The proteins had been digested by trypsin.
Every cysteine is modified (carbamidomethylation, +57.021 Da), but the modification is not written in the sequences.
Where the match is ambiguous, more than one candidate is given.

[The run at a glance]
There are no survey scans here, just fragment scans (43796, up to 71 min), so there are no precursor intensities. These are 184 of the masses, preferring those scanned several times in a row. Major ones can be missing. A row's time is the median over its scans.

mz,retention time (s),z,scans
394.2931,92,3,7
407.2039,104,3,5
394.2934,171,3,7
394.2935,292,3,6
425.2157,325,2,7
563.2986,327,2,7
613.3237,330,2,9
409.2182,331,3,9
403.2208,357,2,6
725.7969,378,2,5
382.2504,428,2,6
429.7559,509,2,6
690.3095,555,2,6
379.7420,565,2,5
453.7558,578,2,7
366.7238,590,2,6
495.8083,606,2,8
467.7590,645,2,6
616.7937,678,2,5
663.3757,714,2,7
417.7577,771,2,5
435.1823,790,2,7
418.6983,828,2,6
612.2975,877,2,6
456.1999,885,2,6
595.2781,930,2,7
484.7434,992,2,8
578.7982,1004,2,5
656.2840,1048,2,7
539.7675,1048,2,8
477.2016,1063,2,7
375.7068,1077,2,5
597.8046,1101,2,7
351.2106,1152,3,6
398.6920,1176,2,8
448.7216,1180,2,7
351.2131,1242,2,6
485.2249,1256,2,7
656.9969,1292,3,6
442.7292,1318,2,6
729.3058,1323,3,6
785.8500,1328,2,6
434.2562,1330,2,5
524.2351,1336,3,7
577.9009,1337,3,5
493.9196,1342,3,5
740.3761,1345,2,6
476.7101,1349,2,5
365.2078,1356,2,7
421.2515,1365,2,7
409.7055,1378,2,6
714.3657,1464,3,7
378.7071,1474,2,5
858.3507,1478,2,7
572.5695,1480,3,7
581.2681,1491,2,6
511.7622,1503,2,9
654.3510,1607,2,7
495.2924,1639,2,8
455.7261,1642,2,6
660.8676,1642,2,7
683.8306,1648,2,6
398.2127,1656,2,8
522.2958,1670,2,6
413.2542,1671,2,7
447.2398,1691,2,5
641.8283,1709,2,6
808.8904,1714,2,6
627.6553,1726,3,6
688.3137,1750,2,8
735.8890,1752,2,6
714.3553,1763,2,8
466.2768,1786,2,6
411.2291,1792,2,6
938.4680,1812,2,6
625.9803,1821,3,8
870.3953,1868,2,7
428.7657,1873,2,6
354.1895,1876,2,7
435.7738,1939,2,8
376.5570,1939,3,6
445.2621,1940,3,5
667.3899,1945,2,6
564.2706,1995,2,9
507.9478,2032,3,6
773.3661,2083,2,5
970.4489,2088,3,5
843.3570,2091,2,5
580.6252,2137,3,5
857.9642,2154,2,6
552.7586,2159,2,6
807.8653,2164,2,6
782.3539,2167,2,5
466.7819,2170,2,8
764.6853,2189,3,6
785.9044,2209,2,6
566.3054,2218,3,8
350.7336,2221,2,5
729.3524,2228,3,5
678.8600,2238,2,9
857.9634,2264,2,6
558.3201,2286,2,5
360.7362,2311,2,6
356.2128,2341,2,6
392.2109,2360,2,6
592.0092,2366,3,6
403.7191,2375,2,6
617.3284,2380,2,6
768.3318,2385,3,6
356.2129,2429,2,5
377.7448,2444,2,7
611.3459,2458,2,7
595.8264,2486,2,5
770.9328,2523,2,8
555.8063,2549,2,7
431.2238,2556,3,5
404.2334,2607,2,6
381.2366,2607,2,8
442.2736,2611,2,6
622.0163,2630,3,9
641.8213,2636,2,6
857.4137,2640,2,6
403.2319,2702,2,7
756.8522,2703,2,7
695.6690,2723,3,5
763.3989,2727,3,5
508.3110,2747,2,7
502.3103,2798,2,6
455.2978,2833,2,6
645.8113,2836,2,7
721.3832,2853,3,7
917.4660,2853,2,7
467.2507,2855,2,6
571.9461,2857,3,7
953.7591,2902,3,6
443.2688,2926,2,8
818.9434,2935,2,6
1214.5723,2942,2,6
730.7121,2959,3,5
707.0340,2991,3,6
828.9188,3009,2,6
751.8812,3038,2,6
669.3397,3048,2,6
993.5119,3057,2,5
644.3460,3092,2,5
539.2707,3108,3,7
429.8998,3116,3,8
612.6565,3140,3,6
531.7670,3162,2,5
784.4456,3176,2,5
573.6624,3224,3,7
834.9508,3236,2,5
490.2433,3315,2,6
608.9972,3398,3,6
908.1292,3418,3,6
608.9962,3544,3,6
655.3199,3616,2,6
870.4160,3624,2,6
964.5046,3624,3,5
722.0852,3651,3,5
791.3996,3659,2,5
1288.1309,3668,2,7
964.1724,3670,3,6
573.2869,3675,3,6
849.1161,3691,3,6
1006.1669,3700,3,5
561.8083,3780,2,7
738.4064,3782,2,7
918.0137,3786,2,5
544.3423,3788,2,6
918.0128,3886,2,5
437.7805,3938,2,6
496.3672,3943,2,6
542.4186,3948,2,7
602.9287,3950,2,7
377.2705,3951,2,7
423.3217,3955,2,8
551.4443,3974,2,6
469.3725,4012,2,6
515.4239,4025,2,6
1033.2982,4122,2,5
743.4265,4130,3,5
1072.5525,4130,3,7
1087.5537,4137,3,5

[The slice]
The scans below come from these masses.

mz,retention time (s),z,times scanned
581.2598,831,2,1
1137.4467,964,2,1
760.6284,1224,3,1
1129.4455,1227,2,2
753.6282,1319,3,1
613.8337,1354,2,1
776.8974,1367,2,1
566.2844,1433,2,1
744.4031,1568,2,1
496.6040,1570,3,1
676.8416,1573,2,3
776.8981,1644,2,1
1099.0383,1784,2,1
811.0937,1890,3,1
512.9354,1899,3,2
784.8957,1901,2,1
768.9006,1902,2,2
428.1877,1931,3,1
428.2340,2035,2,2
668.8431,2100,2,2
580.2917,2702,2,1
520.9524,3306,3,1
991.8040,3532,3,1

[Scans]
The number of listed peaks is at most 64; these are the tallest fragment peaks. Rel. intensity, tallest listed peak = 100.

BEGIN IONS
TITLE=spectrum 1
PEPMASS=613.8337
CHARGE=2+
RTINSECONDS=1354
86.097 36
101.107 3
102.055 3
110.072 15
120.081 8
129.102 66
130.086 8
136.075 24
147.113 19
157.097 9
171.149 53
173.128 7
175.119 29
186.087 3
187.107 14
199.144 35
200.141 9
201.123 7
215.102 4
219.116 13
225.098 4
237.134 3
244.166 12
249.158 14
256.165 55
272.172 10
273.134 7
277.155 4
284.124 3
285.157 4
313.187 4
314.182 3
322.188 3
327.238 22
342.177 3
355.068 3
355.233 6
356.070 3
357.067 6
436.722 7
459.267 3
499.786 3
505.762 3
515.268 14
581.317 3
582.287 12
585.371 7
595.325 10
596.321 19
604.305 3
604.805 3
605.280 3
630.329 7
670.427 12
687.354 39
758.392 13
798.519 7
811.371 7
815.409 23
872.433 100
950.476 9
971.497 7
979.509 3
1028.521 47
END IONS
Candidate sequences:
- VVGVGGAGGNAVNR [99%]
Matched peaks:
872.433 → y10
129.102 → VG-CO internal
256.165 → b3
171.149 → a2
1028.521 → y12
687.354 → y7
199.144 → b2
175.119 → y1
815.409 → y9
327.238 → a4
758.392 → y8
157.097 → VG internal
436.722 → y10(2+)
630.329 → y6
971.497 → y11
355.233 → b4
285.157 → NAV internal
313.187 → VGVG internal
342.177 → GNAV internal
459.267 → y4
186.087 → NA internal

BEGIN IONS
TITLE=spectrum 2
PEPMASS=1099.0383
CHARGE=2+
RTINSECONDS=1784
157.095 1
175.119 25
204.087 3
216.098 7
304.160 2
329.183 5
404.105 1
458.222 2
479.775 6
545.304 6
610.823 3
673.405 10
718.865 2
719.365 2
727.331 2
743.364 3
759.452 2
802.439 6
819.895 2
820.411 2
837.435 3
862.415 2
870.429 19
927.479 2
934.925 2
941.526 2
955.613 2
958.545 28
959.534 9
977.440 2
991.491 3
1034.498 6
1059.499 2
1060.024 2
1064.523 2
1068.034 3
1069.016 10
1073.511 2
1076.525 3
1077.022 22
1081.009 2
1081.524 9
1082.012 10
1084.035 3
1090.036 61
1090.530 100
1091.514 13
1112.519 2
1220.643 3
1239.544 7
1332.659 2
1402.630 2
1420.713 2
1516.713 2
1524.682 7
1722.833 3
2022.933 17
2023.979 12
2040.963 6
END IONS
Candidate sequences:
- SQLETTTSEFDREKLQER [99%]
Matched peaks:
1090.530 → precursor-NH3(2+)
1090.036 → precursor-H2O(2+)
958.545 → y7
175.119 → y1
870.429 → y14(2+)
2022.933 → b17
673.405 → y5
1239.544 → b11
216.098 → b2
1524.682 → b13
802.439 → y6
545.304 → y4
329.183 → b3
610.823 → y9(2+)
1722.833 → y14-NH3
991.491 → y16(2+)
1220.643 → y9
743.364 → b7-H2O
941.526 → y7-NH3
977.440 → b9
719.365 → y11(2+) 13C
458.222 → b4
1332.659 → y10-NH3
304.160 → y2
819.895 → y13(2+)
718.865 → y11(2+)

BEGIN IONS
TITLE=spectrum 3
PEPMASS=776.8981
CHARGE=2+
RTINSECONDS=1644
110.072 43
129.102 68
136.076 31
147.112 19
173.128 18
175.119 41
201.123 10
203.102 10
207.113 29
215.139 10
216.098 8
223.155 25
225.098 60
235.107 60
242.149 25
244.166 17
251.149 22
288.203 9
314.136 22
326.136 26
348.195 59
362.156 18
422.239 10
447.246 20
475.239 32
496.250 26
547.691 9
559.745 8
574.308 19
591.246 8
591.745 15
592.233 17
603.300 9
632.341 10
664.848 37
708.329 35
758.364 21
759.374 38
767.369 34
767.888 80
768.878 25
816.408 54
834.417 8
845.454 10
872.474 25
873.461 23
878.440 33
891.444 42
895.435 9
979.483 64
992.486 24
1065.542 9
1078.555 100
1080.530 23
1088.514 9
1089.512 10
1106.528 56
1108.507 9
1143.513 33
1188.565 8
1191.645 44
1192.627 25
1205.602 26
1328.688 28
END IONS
Candidate sequences:
- AYLVNTGW(+15.99)NGTGKR [90%]
Matched peaks:
767.888 → precursor-H2O(2+)
235.107 → b2
348.195 → b3
1106.528 → y10
816.408 → y7-H2O
891.444 → y8
175.119 → y1
136.076 → imm(Y)
207.113 → a2
1205.602 → y11
992.486 → y9
1089.512 → y10-NH3
632.341 → y6
1088.514 → y10-H2O
603.300 → y11(2+)
216.098 → GTG internal
834.417 → y7
1188.565 → y11-NH3

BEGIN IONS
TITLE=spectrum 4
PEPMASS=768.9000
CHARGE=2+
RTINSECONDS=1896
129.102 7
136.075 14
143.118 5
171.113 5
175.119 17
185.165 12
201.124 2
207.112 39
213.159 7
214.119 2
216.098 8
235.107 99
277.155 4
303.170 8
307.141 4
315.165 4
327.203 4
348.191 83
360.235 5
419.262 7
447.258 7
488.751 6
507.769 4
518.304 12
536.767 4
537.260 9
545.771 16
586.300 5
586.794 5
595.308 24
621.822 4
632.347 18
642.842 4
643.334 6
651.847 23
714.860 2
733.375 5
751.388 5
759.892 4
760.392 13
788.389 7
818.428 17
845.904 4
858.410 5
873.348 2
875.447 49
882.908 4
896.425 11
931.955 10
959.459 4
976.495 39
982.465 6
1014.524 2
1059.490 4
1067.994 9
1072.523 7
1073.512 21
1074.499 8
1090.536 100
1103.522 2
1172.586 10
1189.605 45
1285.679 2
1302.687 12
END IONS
Relative to scan 3, this peptide measures about 16.00 Da lighter. Shared peaks include scan 3's b2, b3, y1 and y6. Moved by the same mass: scan 3's y7 to 818.428, y8 to 875.447, y9 to 976.495, y10 to 1090.536, y11 to 1189.605.
Candidate sequences:
- AYLVNTGWNGTGKR [99%]
Matched peaks:
1090.536 → y10
235.107 → b2
348.191 → b3
875.447 → y8
1189.605 → y11
207.112 → a2
976.495 → y9
595.308 → y11(2+)
651.847 → y12(2+)
1073.512 → y10-NH3
632.347 → y6
175.119 → y1
818.428 → y7
545.771 → y10(2+)
136.075 → imm(Y)
760.392 → precursor-NH3(2+)
518.304 → y5
185.165 → LV-CO internal
1302.687 → y12
1172.586 → y11-NH3
537.260 → y10-NH3(2+)
216.098 → NT internal
447.258 → b4
213.159 → LV internal
419.262 → a4
1072.523 → y10-H2O
643.334 → y12-NH3(2+)
488.751 → y9(2+)
360.235 → y3
586.300 → y11-H2O(2+)
733.375 → y13(2+)
586.794 → y11-NH3(2+)
277.155 → YL internal
1059.490 → b10-NH3
327.203 → LVN internal
759.892 → precursor-H2O(2+)
536.767 → y10-H2O(2+)
642.842 → y12-H2O(2+)
315.165 → VNT internal
959.459 → y9-NH3
214.119 → VN internal

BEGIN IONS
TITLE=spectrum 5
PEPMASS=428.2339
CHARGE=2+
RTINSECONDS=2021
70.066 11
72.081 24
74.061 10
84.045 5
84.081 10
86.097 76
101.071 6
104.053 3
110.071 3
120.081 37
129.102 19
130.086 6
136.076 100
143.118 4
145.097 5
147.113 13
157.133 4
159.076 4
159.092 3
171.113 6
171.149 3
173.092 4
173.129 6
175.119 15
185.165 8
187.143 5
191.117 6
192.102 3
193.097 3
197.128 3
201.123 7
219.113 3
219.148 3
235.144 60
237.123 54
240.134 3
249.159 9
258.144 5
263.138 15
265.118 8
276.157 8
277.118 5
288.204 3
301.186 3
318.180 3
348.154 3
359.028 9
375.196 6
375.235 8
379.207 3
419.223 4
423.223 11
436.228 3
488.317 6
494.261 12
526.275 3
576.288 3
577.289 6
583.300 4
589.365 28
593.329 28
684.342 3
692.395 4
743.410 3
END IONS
Candidate sequences:
- YVVAFEK [99%]
Matched peaks:
136.076 → imm(Y)
235.144 → a2
120.081 → imm(F)
593.329 → y5
72.081 → imm(V)
129.102 → y1-H2O
263.138 → b2
147.113 → y1
494.261 → y4
423.223 → y3
84.081 → imm(K-NH3)
276.157 → y2
191.117 → AF-CO internal
130.086 → y1-NH3
171.113 → VA internal
258.144 → y2-H2O
84.045 → imm(E-H2O)
277.118 → FE internal
419.223 → precursor-H2O(2+)
143.118 → VA-CO internal
692.395 → y6
348.154 → AFE internal
318.180 → VAF internal
219.113 → AF internal

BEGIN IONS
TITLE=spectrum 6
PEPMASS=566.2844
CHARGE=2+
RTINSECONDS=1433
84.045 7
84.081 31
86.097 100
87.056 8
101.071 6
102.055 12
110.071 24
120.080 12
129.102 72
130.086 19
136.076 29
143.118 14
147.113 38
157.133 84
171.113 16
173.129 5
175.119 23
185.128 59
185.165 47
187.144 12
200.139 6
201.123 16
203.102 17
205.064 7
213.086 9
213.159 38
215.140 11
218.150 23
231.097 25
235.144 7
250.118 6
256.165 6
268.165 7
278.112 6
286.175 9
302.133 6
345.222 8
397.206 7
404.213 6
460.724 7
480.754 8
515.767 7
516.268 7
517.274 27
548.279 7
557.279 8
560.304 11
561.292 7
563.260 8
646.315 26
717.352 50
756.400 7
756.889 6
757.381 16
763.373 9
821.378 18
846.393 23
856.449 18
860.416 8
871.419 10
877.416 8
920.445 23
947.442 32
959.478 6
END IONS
Candidate sequences:
- ALTEAEGDVAR [99%]
Matched peaks:
86.097 → imm(L/I)
157.133 → a2
185.128 → b2
717.352 → y7
947.442 → y9
517.274 → y5
646.315 → y6
175.119 → y1
846.393 → y8
102.055 → imm(E)
286.175 → b3
557.279 → precursor-H2O(2+)
345.222 → y3
397.206 → b4-H2O
84.045 → imm(E-H2O)
268.165 → b3-H2O
302.133 → TEA internal

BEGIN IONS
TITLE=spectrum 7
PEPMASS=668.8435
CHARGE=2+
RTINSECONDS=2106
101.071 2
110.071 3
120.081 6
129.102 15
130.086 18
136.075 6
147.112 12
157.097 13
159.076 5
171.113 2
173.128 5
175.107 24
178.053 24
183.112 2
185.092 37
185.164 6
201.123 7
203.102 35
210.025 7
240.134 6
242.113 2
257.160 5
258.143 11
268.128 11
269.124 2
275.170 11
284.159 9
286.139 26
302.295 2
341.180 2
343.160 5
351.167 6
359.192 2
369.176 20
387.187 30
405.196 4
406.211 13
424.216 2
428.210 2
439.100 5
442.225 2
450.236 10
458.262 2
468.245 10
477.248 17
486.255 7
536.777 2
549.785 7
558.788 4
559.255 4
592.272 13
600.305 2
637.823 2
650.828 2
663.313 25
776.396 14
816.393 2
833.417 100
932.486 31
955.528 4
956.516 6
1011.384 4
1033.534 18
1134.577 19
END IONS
Candidate sequences:
- TTTTVGLADAMQK [99%]
Matched peaks:
833.417 → y8
185.092 → b2-H2O
203.102 → b2
932.486 → y9
387.187 → b4-H2O
286.139 → b3-H2O
663.313 → y6
175.107 → a2
1134.577 → y11
1033.534 → y10
130.086 → y1-NH3
477.248 → y4
129.102 → y1-H2O
776.396 → y7
592.272 → y5
157.097 → VG internal
406.211 → y3
147.112 → y1
258.143 → y2-NH3
275.170 → y2
201.123 → TV internal
486.255 → b5-H2O
257.160 → y2-H2O
173.128 → TV-CO internal
405.196 → b4
558.788 → y11-H2O(2+)
359.192 → TTVG internal
816.393 → y8-NH3
183.112 → TV-H2O internal
171.113 → GL internal
101.071 → imm(Q)

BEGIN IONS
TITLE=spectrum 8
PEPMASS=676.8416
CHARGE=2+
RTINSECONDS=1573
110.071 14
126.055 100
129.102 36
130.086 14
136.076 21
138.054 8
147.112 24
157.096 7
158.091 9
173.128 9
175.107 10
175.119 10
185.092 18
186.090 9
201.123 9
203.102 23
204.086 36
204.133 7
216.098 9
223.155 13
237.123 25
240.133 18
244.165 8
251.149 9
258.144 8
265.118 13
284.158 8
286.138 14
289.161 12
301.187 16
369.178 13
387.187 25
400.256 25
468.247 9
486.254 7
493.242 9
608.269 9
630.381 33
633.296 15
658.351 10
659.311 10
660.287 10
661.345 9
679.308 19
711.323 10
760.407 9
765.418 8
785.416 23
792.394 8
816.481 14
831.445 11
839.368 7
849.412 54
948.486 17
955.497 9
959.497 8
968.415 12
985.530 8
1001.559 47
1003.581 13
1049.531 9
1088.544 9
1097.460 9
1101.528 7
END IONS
Relative to scan 7, this peptide measures about 16.00 Da heavier. The peaks in common include that scan's b2 and y1. Shifted by that mass: scan 7's y4 to 493.242, y5 to 608.269, y6 to 679.308, y7 to 792.394, y8 to 849.412.
Candidate sequences:
- TTTTVGLADAM(+15.99)QK [99%]
Matched peaks:
849.412 → y8
129.102 → y1-H2O
387.187 → b4-H2O
147.112 → y1
203.102 → b2
785.416 → y8-CH4SO
679.308 → y6
185.092 → b2-H2O
948.486 → y9
130.086 → y1-NH3
286.138 → b3-H2O
175.107 → a2
493.242 → y4
608.269 → y5
1049.531 → y10
792.394 → y7
985.530 → y10-CH4SO
258.144 → y2-NH3
486.254 → b5-H2O

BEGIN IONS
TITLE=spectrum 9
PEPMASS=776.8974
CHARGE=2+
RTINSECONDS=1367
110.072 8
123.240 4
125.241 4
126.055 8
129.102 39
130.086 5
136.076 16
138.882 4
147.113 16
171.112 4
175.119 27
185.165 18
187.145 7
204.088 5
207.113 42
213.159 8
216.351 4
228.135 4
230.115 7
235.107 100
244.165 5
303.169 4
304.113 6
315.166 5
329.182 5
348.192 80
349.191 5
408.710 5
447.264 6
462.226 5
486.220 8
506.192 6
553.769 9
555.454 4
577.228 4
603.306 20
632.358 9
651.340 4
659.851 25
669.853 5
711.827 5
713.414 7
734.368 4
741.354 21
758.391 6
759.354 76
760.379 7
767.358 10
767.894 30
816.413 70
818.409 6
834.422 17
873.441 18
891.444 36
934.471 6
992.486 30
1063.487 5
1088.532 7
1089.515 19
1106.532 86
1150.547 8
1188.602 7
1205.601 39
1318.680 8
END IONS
Same precursor as scan 3, but 5 min earlier. The peaks in common include scan 3's b3, y1, y7, y8, y9, y10, y11 and y11(2+).
Candidate sequences:
- AYLVNTGW(+15.99)NGTGKR [75%]
- another sequence or form [25%]
Matched peaks:
235.107 → b2
1106.532 → y10
348.192 → b3
816.413 → y7-H2O
207.113 → a2
1205.601 → y11
891.444 → y8
767.894 → precursor-H2O(2+)
992.486 → y9
175.119 → y1
659.851 → y12(2+)
603.306 → y11(2+)
1089.515 → y10-NH3
185.165 → LV-CO internal
873.441 → y8-H2O
834.422 → y7
136.076 → imm(Y)
553.769 → y10(2+)
213.159 → LV internal
1318.680 → y12
1088.532 → y10-H2O
447.264 → b4
408.710 → y7-H2O(2+)
315.166 → VNT internal
651.340 → y12-NH3(2+)

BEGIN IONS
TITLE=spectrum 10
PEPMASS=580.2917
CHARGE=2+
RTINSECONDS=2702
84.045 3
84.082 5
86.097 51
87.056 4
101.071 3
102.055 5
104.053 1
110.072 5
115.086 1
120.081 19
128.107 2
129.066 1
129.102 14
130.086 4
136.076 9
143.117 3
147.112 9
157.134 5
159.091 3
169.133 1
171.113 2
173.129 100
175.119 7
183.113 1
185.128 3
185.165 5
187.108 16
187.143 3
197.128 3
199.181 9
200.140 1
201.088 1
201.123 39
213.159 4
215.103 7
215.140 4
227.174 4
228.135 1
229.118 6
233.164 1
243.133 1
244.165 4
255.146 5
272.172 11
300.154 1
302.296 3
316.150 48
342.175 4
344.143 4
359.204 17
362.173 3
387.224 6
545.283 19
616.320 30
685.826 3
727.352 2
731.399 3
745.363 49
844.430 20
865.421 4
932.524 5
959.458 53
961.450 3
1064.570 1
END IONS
Candidate sequences:
- SLDVEAWSPR [50%]
- SIDVEAWSPR [50%]
Matched peaks under the best match:
173.129 → a2
959.458 → y8
86.097 → imm(L/I)
745.363 → y6
316.150 → b3
201.123 → b2
616.320 → y5
844.430 → y7
545.283 → y4
359.204 → y3
187.108 → DV-CO internal
272.172 → y2
175.119 → y1
215.103 → DV internal
229.118 → LD internal
255.146 → y2-NH3
102.055 → imm(E)
342.175 → y3-NH3
344.143 → DVE internal
159.091 → imm(W)
84.045 → imm(E-H2O)
727.352 → y6-H2O
183.113 → b2-H2O
201.088 → EA internal
300.154 → y5-NH3(2+)

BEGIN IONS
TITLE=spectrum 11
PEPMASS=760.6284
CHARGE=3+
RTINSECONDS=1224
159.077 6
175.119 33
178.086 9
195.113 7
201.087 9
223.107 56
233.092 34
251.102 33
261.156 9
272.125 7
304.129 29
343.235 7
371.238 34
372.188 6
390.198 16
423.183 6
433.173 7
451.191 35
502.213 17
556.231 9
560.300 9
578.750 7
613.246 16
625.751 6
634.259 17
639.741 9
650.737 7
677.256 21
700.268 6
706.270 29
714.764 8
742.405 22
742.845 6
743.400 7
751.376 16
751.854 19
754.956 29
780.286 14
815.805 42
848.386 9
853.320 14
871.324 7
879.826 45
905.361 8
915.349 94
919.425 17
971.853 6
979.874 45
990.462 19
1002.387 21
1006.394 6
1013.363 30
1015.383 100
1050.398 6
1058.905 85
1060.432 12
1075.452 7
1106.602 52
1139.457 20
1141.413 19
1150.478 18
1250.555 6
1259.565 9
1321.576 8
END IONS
Candidate sequences: no reliable match

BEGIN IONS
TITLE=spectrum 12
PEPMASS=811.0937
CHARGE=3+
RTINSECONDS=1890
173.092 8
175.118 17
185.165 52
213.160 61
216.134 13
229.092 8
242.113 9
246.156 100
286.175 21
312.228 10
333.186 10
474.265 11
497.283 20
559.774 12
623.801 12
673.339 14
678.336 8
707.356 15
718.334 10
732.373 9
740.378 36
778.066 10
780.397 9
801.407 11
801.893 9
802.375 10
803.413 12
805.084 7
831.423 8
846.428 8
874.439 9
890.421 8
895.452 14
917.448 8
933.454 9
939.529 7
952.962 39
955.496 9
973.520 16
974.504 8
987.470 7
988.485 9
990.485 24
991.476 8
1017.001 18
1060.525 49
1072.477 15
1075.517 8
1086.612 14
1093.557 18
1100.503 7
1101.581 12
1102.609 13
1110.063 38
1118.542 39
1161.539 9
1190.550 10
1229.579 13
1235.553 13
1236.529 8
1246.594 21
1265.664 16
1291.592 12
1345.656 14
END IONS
Candidate sequences:
- VIVSKDETTIVQGAGSKEDIDAR [99%]
Matched peaks:
246.156 → y2
213.160 → b2
185.165 → a2
1060.525 → y20(2+)
952.962 → y18(2+)
1118.542 → y11
1110.063 → y21(2+)
740.378 → y21(3+)
990.485 → y9
1246.594 → y12
1093.557 → b21(2+)
1017.001 → y19(2+)
175.118 → y1
973.520 → b9
707.356 → y20(3+)
1345.656 → y13
895.452 → y17(2+)
1086.612 → b10
673.339 → y13(2+)
216.134 → SK internal
1229.579 → y12-NH3
559.774 → y11(2+)
623.801 → y12(2+)
474.265 → y4
718.334 → y6
312.228 → b3
778.066 → y22(3+)
955.496 → b9-H2O
780.397 → y15(2+)
933.454 → y8
846.428 → y7
805.084 → precursor-H2O(3+)

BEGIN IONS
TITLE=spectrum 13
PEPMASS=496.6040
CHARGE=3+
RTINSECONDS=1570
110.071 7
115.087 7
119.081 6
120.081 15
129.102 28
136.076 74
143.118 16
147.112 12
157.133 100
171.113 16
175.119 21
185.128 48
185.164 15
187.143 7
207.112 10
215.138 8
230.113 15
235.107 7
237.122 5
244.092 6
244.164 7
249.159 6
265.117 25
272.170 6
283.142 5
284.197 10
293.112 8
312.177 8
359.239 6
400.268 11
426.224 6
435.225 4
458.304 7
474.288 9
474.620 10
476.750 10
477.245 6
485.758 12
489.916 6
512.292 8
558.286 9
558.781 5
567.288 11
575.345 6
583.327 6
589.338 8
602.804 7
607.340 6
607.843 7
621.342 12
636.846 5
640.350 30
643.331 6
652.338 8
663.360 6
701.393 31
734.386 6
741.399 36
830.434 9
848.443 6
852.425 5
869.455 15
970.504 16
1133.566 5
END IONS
Candidate sequences:
- AIVAYTQTGATVHR [99%]
Matched peaks:
157.133 → a2
136.076 → imm(Y)
185.128 → b2
741.399 → y7
640.350 → y6
265.117 → YT internal
175.119 → y1
171.113 → VA internal
143.118 → VA-CO internal
970.504 → y9
230.113 → TQ internal
869.455 → y8
485.758 → y9(2+)
567.288 → y10(2+)
207.112 → AY-CO internal
284.197 → b3
476.750 → y9-H2O(2+)
558.286 → y10-H2O(2+)
830.434 → b8-H2O
312.177 → y2
512.292 → y4
652.338 → y12(2+)
602.804 → y11(2+)
110.071 → imm(H)
235.107 → AY internal
643.331 → y12-H2O(2+)
477.245 → y9-NH3(2+)
583.327 → y5
848.443 → b8
426.224 → y8-H2O(2+)
852.425 → y8-NH3
237.122 → YT-CO internal
1133.566 → y10
435.225 → VAYT internal

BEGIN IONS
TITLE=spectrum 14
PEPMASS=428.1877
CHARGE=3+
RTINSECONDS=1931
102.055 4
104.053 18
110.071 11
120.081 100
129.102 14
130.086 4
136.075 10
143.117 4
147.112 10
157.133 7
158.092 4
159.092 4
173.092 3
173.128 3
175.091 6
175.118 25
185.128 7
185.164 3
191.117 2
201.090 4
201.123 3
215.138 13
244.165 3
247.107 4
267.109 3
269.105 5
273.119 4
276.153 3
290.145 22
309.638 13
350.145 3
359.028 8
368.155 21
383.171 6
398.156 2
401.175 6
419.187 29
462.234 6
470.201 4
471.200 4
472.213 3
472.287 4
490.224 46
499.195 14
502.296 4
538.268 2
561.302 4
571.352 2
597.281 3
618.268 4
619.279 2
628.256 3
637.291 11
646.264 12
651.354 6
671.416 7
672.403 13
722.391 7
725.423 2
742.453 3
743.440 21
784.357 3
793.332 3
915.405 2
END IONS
Candidate sequences:
- TEHMFFDEAR [99%]
Matched peaks:
120.081 → imm(F)
490.224 → y4
175.118 → y1
368.155 → b3
104.053 → imm(M)
499.195 → b4
646.264 → b5
637.291 → y5
110.071 → imm(H)
269.105 → HM internal
471.200 → a4
158.092 → y1-NH3
102.055 → imm(E)
618.268 → a5
784.357 → y6
350.145 → b3-H2O
267.109 → EH internal
472.213 → y4-H2O
628.256 → b5-H2O
793.332 → b6
619.279 → y5-H2O
915.405 → y7

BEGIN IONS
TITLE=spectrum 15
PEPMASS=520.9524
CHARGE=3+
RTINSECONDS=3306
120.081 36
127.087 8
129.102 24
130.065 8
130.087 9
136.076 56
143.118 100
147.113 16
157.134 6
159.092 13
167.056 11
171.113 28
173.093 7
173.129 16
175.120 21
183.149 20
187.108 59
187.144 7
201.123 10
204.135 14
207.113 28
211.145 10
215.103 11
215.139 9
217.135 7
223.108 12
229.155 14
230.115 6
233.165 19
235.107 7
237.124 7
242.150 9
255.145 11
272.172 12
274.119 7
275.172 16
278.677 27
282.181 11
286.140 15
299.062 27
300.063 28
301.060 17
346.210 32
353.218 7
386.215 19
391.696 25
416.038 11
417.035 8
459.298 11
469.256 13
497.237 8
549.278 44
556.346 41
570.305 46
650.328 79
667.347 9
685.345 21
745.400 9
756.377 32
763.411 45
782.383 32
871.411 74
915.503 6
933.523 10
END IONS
Candidate sequences:
- DVQTALGILTYNPR [99%]
Matched peaks:
650.328 → y5
187.108 → a2
136.076 → imm(Y)
763.411 → y6
549.278 → y4
175.120 → y1
685.345 → b7
386.215 → y3
272.172 → y2
215.103 → b2
255.145 → y2-NH3
933.523 → y8
745.400 → y6-H2O
667.347 → b7-H2O
242.150 → ALG internal
497.237 → b5-H2O
915.503 → y8-H2O

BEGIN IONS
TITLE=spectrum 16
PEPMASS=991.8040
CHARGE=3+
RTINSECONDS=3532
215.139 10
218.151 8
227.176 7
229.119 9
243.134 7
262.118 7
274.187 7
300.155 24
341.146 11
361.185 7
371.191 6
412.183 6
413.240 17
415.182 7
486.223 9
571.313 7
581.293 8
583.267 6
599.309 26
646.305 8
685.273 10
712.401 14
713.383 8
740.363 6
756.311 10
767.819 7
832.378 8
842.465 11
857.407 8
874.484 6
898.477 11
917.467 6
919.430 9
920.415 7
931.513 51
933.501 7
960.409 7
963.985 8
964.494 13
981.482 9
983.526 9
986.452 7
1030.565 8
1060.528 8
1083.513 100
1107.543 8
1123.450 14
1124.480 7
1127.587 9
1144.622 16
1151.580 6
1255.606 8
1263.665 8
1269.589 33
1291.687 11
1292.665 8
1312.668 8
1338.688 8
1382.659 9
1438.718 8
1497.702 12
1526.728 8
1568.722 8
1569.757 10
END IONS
Candidate sequences:
- AIIDGEMDDYPENAFFNVGTIDDVIAK picked at isotope +1 [90%]
Matched peaks:
931.513 → y9
599.309 → b6
413.240 → b4
1144.622 → y11
1123.450 → b10
1291.687 → y12
341.146 → PEN internal
1127.587 → y11-NH3
581.293 → b6-H2O
1030.565 → y10
218.151 → y2
960.409 → b9
415.182 → IDGE internal
571.313 → a6
361.185 → FNV internal
412.183 → PENA internal
874.484 → y8

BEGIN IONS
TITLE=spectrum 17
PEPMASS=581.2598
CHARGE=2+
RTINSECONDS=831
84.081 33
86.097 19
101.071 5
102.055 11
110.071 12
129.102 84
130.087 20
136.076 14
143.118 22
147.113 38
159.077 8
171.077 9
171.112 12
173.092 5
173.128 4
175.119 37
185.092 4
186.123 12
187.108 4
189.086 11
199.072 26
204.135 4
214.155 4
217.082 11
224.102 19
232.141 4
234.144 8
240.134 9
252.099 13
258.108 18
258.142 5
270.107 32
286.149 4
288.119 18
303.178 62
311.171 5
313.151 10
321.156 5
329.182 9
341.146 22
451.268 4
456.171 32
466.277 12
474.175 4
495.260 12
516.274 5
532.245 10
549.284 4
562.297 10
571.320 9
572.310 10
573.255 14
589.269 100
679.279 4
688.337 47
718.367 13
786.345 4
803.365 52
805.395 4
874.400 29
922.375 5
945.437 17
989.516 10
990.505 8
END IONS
Candidate sequences:
- ESAADVGNDQR [99%]
Matched peaks:
589.269 → y5
303.178 → y2
803.365 → y7
688.337 → y6
175.119 → y1
270.107 → b3-H2O
456.171 → b5-H2O
874.400 → y8
199.072 → b2-H2O
341.146 → b4-H2O
288.119 → b3
258.108 → AAD internal
945.437 → y9
573.255 → b6
189.086 → a2
102.055 → a1
217.082 → b2
532.245 → y4
159.077 → SA internal
101.071 → imm(Q)
786.345 → y7-NH3
286.149 → y2-NH3

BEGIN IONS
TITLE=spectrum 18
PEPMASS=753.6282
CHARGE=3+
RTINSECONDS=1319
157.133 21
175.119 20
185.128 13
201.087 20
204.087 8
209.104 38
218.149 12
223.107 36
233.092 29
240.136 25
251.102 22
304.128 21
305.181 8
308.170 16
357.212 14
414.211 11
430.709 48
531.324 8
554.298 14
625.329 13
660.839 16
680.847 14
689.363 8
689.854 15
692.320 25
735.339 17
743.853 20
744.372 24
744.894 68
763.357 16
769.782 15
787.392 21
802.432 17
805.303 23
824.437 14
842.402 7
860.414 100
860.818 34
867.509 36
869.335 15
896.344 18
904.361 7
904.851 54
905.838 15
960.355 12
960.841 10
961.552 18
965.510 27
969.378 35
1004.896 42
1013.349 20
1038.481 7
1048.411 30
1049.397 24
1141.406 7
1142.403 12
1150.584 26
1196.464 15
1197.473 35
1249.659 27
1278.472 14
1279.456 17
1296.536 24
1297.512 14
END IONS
Candidate sequences:
- YSAEAQAMQHQ(+0.98)CTCCQER [85%]
- YSAEAQAMQ(+0.98)HQCTCCQER [15%]
Matched peaks under the best match:
904.851 → y14(2+)
1004.896 → y16(2+)
223.107 → a2
969.378 → y15(2+)
860.818 → y13-NH3(2+)
1048.411 → y17(2+)
233.092 → b2-H2O
805.303 → y12(2+)
251.102 → b2
304.128 → b3-H2O
175.119 → y1
1013.349 → y7
896.344 → y14-NH3(2+)
1279.456 → y9
869.335 → y13(2+)
769.782 → y11(2+)
960.355 → y15-H2O(2+)
1142.403 → y8
414.211 → y3-H2O
960.841 → y15-NH3(2+)

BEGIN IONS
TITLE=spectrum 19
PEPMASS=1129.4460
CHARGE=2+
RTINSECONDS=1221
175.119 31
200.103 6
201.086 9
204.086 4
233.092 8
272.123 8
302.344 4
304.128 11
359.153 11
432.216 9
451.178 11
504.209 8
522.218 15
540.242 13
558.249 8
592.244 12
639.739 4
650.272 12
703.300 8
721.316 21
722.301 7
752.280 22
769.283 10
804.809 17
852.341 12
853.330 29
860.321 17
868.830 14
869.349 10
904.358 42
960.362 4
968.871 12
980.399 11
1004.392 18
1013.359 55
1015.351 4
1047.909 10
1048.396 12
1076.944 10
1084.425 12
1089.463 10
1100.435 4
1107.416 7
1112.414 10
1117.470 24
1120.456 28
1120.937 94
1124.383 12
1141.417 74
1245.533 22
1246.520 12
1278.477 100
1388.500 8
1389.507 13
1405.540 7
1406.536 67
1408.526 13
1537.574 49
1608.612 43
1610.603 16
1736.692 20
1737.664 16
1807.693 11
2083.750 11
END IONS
Compared with scan 18, the neutral mass is about 0.99 Da lighter. The peaks in common include that scan's y1 and y7. Shifted by that mass, divided by the ion's charge: that scan's y8 to 1141.417, y9 to 1278.477, y11(2+) to 769.283, y12(2+) to 804.809, y13(2+) to 868.830.
Candidate sequences:
- YSAEAQAMQHQCTCCQER [99%]
Matched peaks:
1278.477 → y9
1120.937 → precursor-NH3(2+)
1141.417 → y8
1406.536 → y10
1013.359 → y7
1537.574 → y11
1608.612 → y12
904.358 → y14(2+)
175.119 → y1
853.330 → y6
1120.456 → precursor-H2O(2+)
1117.470 → b10
1245.533 → b11
752.280 → y5
721.316 → b7
1736.692 → y13
1004.392 → y16(2+)
860.321 → y13-NH3(2+)
804.809 → y12(2+)
522.218 → b5
868.830 → y13(2+)
1389.507 → y10-NH3
852.341 → b8
650.272 → b6
968.871 → y15(2+)
592.244 → y4
1124.383 → y8-NH3
304.128 → b3-H2O
451.178 → b4
2083.750 → b17
359.153 → SAEA internal
1807.693 → y14
980.399 → b9
1047.909 → y17(2+)
769.283 → y11(2+)
201.086 → AE internal
432.216 → y3
272.123 → AEA internal
233.092 → b2-H2O
703.300 → b7-H2O
504.209 → b5-H2O
1388.500 → y10-H2O
1405.540 → b12
200.103 → AQ internal
639.739 → y9(2+)
1100.435 → b10-NH3
960.362 → y15-NH3(2+)

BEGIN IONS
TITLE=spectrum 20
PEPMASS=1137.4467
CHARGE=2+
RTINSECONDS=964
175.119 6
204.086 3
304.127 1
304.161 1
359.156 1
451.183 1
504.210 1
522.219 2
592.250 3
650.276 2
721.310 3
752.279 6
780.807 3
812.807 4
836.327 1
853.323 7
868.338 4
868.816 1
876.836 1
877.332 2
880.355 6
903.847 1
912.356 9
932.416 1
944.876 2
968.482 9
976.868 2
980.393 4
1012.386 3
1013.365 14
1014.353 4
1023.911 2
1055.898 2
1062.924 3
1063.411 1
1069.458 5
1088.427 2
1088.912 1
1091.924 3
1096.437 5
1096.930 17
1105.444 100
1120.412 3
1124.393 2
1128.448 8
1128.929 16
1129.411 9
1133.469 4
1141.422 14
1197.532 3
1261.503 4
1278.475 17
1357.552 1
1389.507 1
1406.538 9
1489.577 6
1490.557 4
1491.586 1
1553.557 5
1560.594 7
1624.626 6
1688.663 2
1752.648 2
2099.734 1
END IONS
Relative to scan 19, this peptide measures about 16.00 Da heavier. Shared peaks include that scan's y1, y4, y5, y6, y7, y8, y9 and y10. Shifted by that mass: that scan's b8 to 868.338, b10 to 1133.469, b17 to 2099.734, y11 to 1553.557, y12 to 1624.626.
Candidate sequences:
- YSAEAQAM(+15.99)QHQCTCCQER [99%]
Matched peaks:
1105.444 → precursor-CH4SO(2+)
1278.475 → y9
1128.929 → precursor-NH3(2+)
1141.422 → y8
1013.365 → y7
912.356 → y14(2+)
1406.538 → y10
1128.448 → precursor-H2O(2+)
853.323 → y6
752.279 → y5
175.119 → y1
880.355 → y14-CH4SO(2+)
1624.626 → y12
1489.577 → y11-CH4SO
1553.557 → y11
812.807 → y12(2+)
1261.503 → b11
1133.469 → b10
980.393 → y16-CH4SO(2+)
868.338 → b8
1197.532 → b11-CH4SO
780.807 → y12-CH4SO(2+)
721.310 → b7
1012.386 → y16(2+)
592.250 → y4
944.876 → y15-CH4SO(2+)
1688.663 → y13-CH4SO
1023.911 → y17-CH4SO(2+)
976.868 → y15(2+)
650.276 → b6
1055.898 → y17(2+)
522.219 → b5
877.332 → y13(2+) 13C
1124.393 → y8-NH3
1752.648 → y13
451.183 → b4
304.161 → y2
2099.734 → b17
304.127 → b3-H2O
1389.507 → y10-NH3
903.847 → y14-NH3(2+)
876.836 → y13(2+)
504.210 → b5-H2O
359.156 → SAEA internal
1357.552 → b12-CH4SO

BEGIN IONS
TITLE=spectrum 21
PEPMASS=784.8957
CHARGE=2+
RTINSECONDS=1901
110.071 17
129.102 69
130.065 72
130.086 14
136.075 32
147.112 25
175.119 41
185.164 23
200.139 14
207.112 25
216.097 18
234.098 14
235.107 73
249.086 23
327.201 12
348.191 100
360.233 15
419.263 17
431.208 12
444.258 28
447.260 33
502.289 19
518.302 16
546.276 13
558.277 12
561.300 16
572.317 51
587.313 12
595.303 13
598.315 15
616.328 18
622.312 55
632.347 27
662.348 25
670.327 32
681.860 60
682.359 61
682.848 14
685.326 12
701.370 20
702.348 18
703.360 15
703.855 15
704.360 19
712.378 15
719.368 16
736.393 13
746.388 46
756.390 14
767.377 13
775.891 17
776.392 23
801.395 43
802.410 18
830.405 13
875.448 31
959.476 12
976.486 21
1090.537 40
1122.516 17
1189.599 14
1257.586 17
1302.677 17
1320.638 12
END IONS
Candidate sequences: none found

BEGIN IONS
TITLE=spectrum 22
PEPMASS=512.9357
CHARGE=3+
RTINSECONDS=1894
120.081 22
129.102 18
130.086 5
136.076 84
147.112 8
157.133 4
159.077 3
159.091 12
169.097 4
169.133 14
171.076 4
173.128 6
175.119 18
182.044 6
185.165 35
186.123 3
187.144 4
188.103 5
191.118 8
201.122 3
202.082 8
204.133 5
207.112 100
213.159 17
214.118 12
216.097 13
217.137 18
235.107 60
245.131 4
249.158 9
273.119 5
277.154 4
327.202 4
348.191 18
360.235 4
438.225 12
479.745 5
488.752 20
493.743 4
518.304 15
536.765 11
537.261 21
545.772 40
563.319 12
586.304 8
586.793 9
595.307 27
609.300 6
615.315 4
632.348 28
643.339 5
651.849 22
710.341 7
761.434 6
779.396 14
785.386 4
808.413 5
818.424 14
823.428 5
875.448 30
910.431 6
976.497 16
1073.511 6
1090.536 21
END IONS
The same neutral mass as scan 4, in a different charge state and at about the same time. The peaks in common include scan 4's y7, y8, y9, y9(2+), y10, y10(2+), y11(2+) and y12(2+).
Candidate sequences:
- AYLVNTGWNGTGKR [99%]
Matched peaks:
207.112 → a2
136.076 → imm(Y)
235.107 → b2
545.772 → y10(2+)
185.165 → LV-CO internal
875.448 → y8
632.348 → y6
595.307 → y11(2+)
651.849 → y12(2+)
1090.536 → y10
537.261 → y10-NH3(2+)
488.752 → y9(2+)
175.119 → y1
348.191 → b3
213.159 → LV internal
976.497 → y9
518.304 → y5
818.424 → y7
216.097 → NT internal
159.091 → imm(W)
438.225 → y8(2+)
214.118 → VN internal
536.765 → y10-H2O(2+)
586.793 → y11-NH3(2+)
249.158 → YL-CO internal
586.304 → y11-H2O(2+)
1073.511 → y10-NH3
188.103 → NT-CO internal
479.745 → y9-H2O(2+)
643.339 → y12-NH3(2+)
273.119 → NTG internal
360.235 → y3
327.202 → LVN internal
277.154 → YL internal
615.315 → y6-NH3
186.123 → GK internal
159.077 → TG internal

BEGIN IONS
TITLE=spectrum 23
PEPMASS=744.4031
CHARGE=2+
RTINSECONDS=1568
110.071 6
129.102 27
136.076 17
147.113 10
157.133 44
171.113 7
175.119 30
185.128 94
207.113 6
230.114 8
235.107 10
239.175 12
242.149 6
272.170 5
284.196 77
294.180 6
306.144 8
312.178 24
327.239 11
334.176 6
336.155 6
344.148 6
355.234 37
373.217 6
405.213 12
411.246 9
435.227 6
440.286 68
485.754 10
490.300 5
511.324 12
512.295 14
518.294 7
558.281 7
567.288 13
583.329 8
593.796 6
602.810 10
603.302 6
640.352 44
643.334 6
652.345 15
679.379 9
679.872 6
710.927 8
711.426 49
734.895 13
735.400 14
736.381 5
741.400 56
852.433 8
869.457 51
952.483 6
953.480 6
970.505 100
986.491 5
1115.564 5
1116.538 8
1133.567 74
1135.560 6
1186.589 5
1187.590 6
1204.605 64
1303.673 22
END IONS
The same neutral mass as scan 13, at another charge and at about the same time. The peaks in common include that scan's y7, y8, y9, y9(2+), y10, y10(2+), y11(2+) and y12(2+).
Candidate sequences:
- AIVAYTQTGATVHR [99%]
Matched peaks:
970.505 → y9
185.128 → b2
284.196 → b3
1133.567 → y10
1204.605 → y11
741.400 → y7
869.457 → y8
157.133 → a2
640.352 → y6
355.234 → b4
175.119 → y1
312.178 → y2
1303.673 → y12
136.076 → imm(Y)
652.345 → y12(2+)
735.400 → precursor-H2O(2+)
512.295 → y4
567.288 → y10(2+)
327.239 → a4
602.810 → y11(2+)
235.107 → AY internal
485.754 → y9(2+)
411.246 → y3
583.329 → y5
1116.538 → y10-NH3
852.433 → y8-NH3
230.114 → TQ internal
171.113 → VA internal
518.294 → b5
558.281 → y10-H2O(2+)
334.176 → VAY internal
593.796 → y11-H2O(2+)
643.334 → y12-H2O(2+)
953.480 → y9-NH3
207.113 → AY-CO internal
110.071 → imm(H)
1187.590 → y11-NH3
435.227 → VAYT internal
336.155 → AYT internal
1115.564 → y10-H2O
1186.589 → y11-H2O
490.300 → a5

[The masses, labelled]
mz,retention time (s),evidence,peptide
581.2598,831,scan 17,ESAADVGNDQR
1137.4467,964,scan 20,YSAEAQAM(+15.99)QHQCTCCQER
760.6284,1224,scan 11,unassigned
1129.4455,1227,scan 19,YSAEAQAMQHQCTCCQER
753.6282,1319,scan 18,YSAEAQAMQHQ(+0.98)CTCCQER (site uncertain)
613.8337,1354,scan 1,VVGVGGAGGNAVNR
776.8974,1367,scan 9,AYLVNTGW(+15.99)NGTGKR (uncertain)
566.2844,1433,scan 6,ALTEAEGDVAR
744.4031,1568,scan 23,AIVAYTQTGATVHR
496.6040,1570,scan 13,AIVAYTQTGATVHR
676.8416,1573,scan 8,TTTTVGLADAM(+15.99)QK
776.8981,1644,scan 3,AYLVNTGW(+15.99)NGTGKR
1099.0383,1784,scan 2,SQLETTTSEFDREKLQER
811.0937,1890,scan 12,VIVSKDETTIVQGAGSKEDIDAR
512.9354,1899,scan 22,AYLVNTGWNGTGKR
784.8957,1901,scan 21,unassigned
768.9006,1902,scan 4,AYLVNTGWNGTGKR
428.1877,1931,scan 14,TEHMFFDEAR
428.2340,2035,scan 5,YVVAFEK
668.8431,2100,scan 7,TTTTVGLADAMQK
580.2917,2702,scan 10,SLDVEAWSPR (I or L uncertain)
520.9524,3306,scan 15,DVQTALGILTYNPR
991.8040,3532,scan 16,AIIDGEMDDYPENAFFNVGTIDDVIAK picked at isotope +1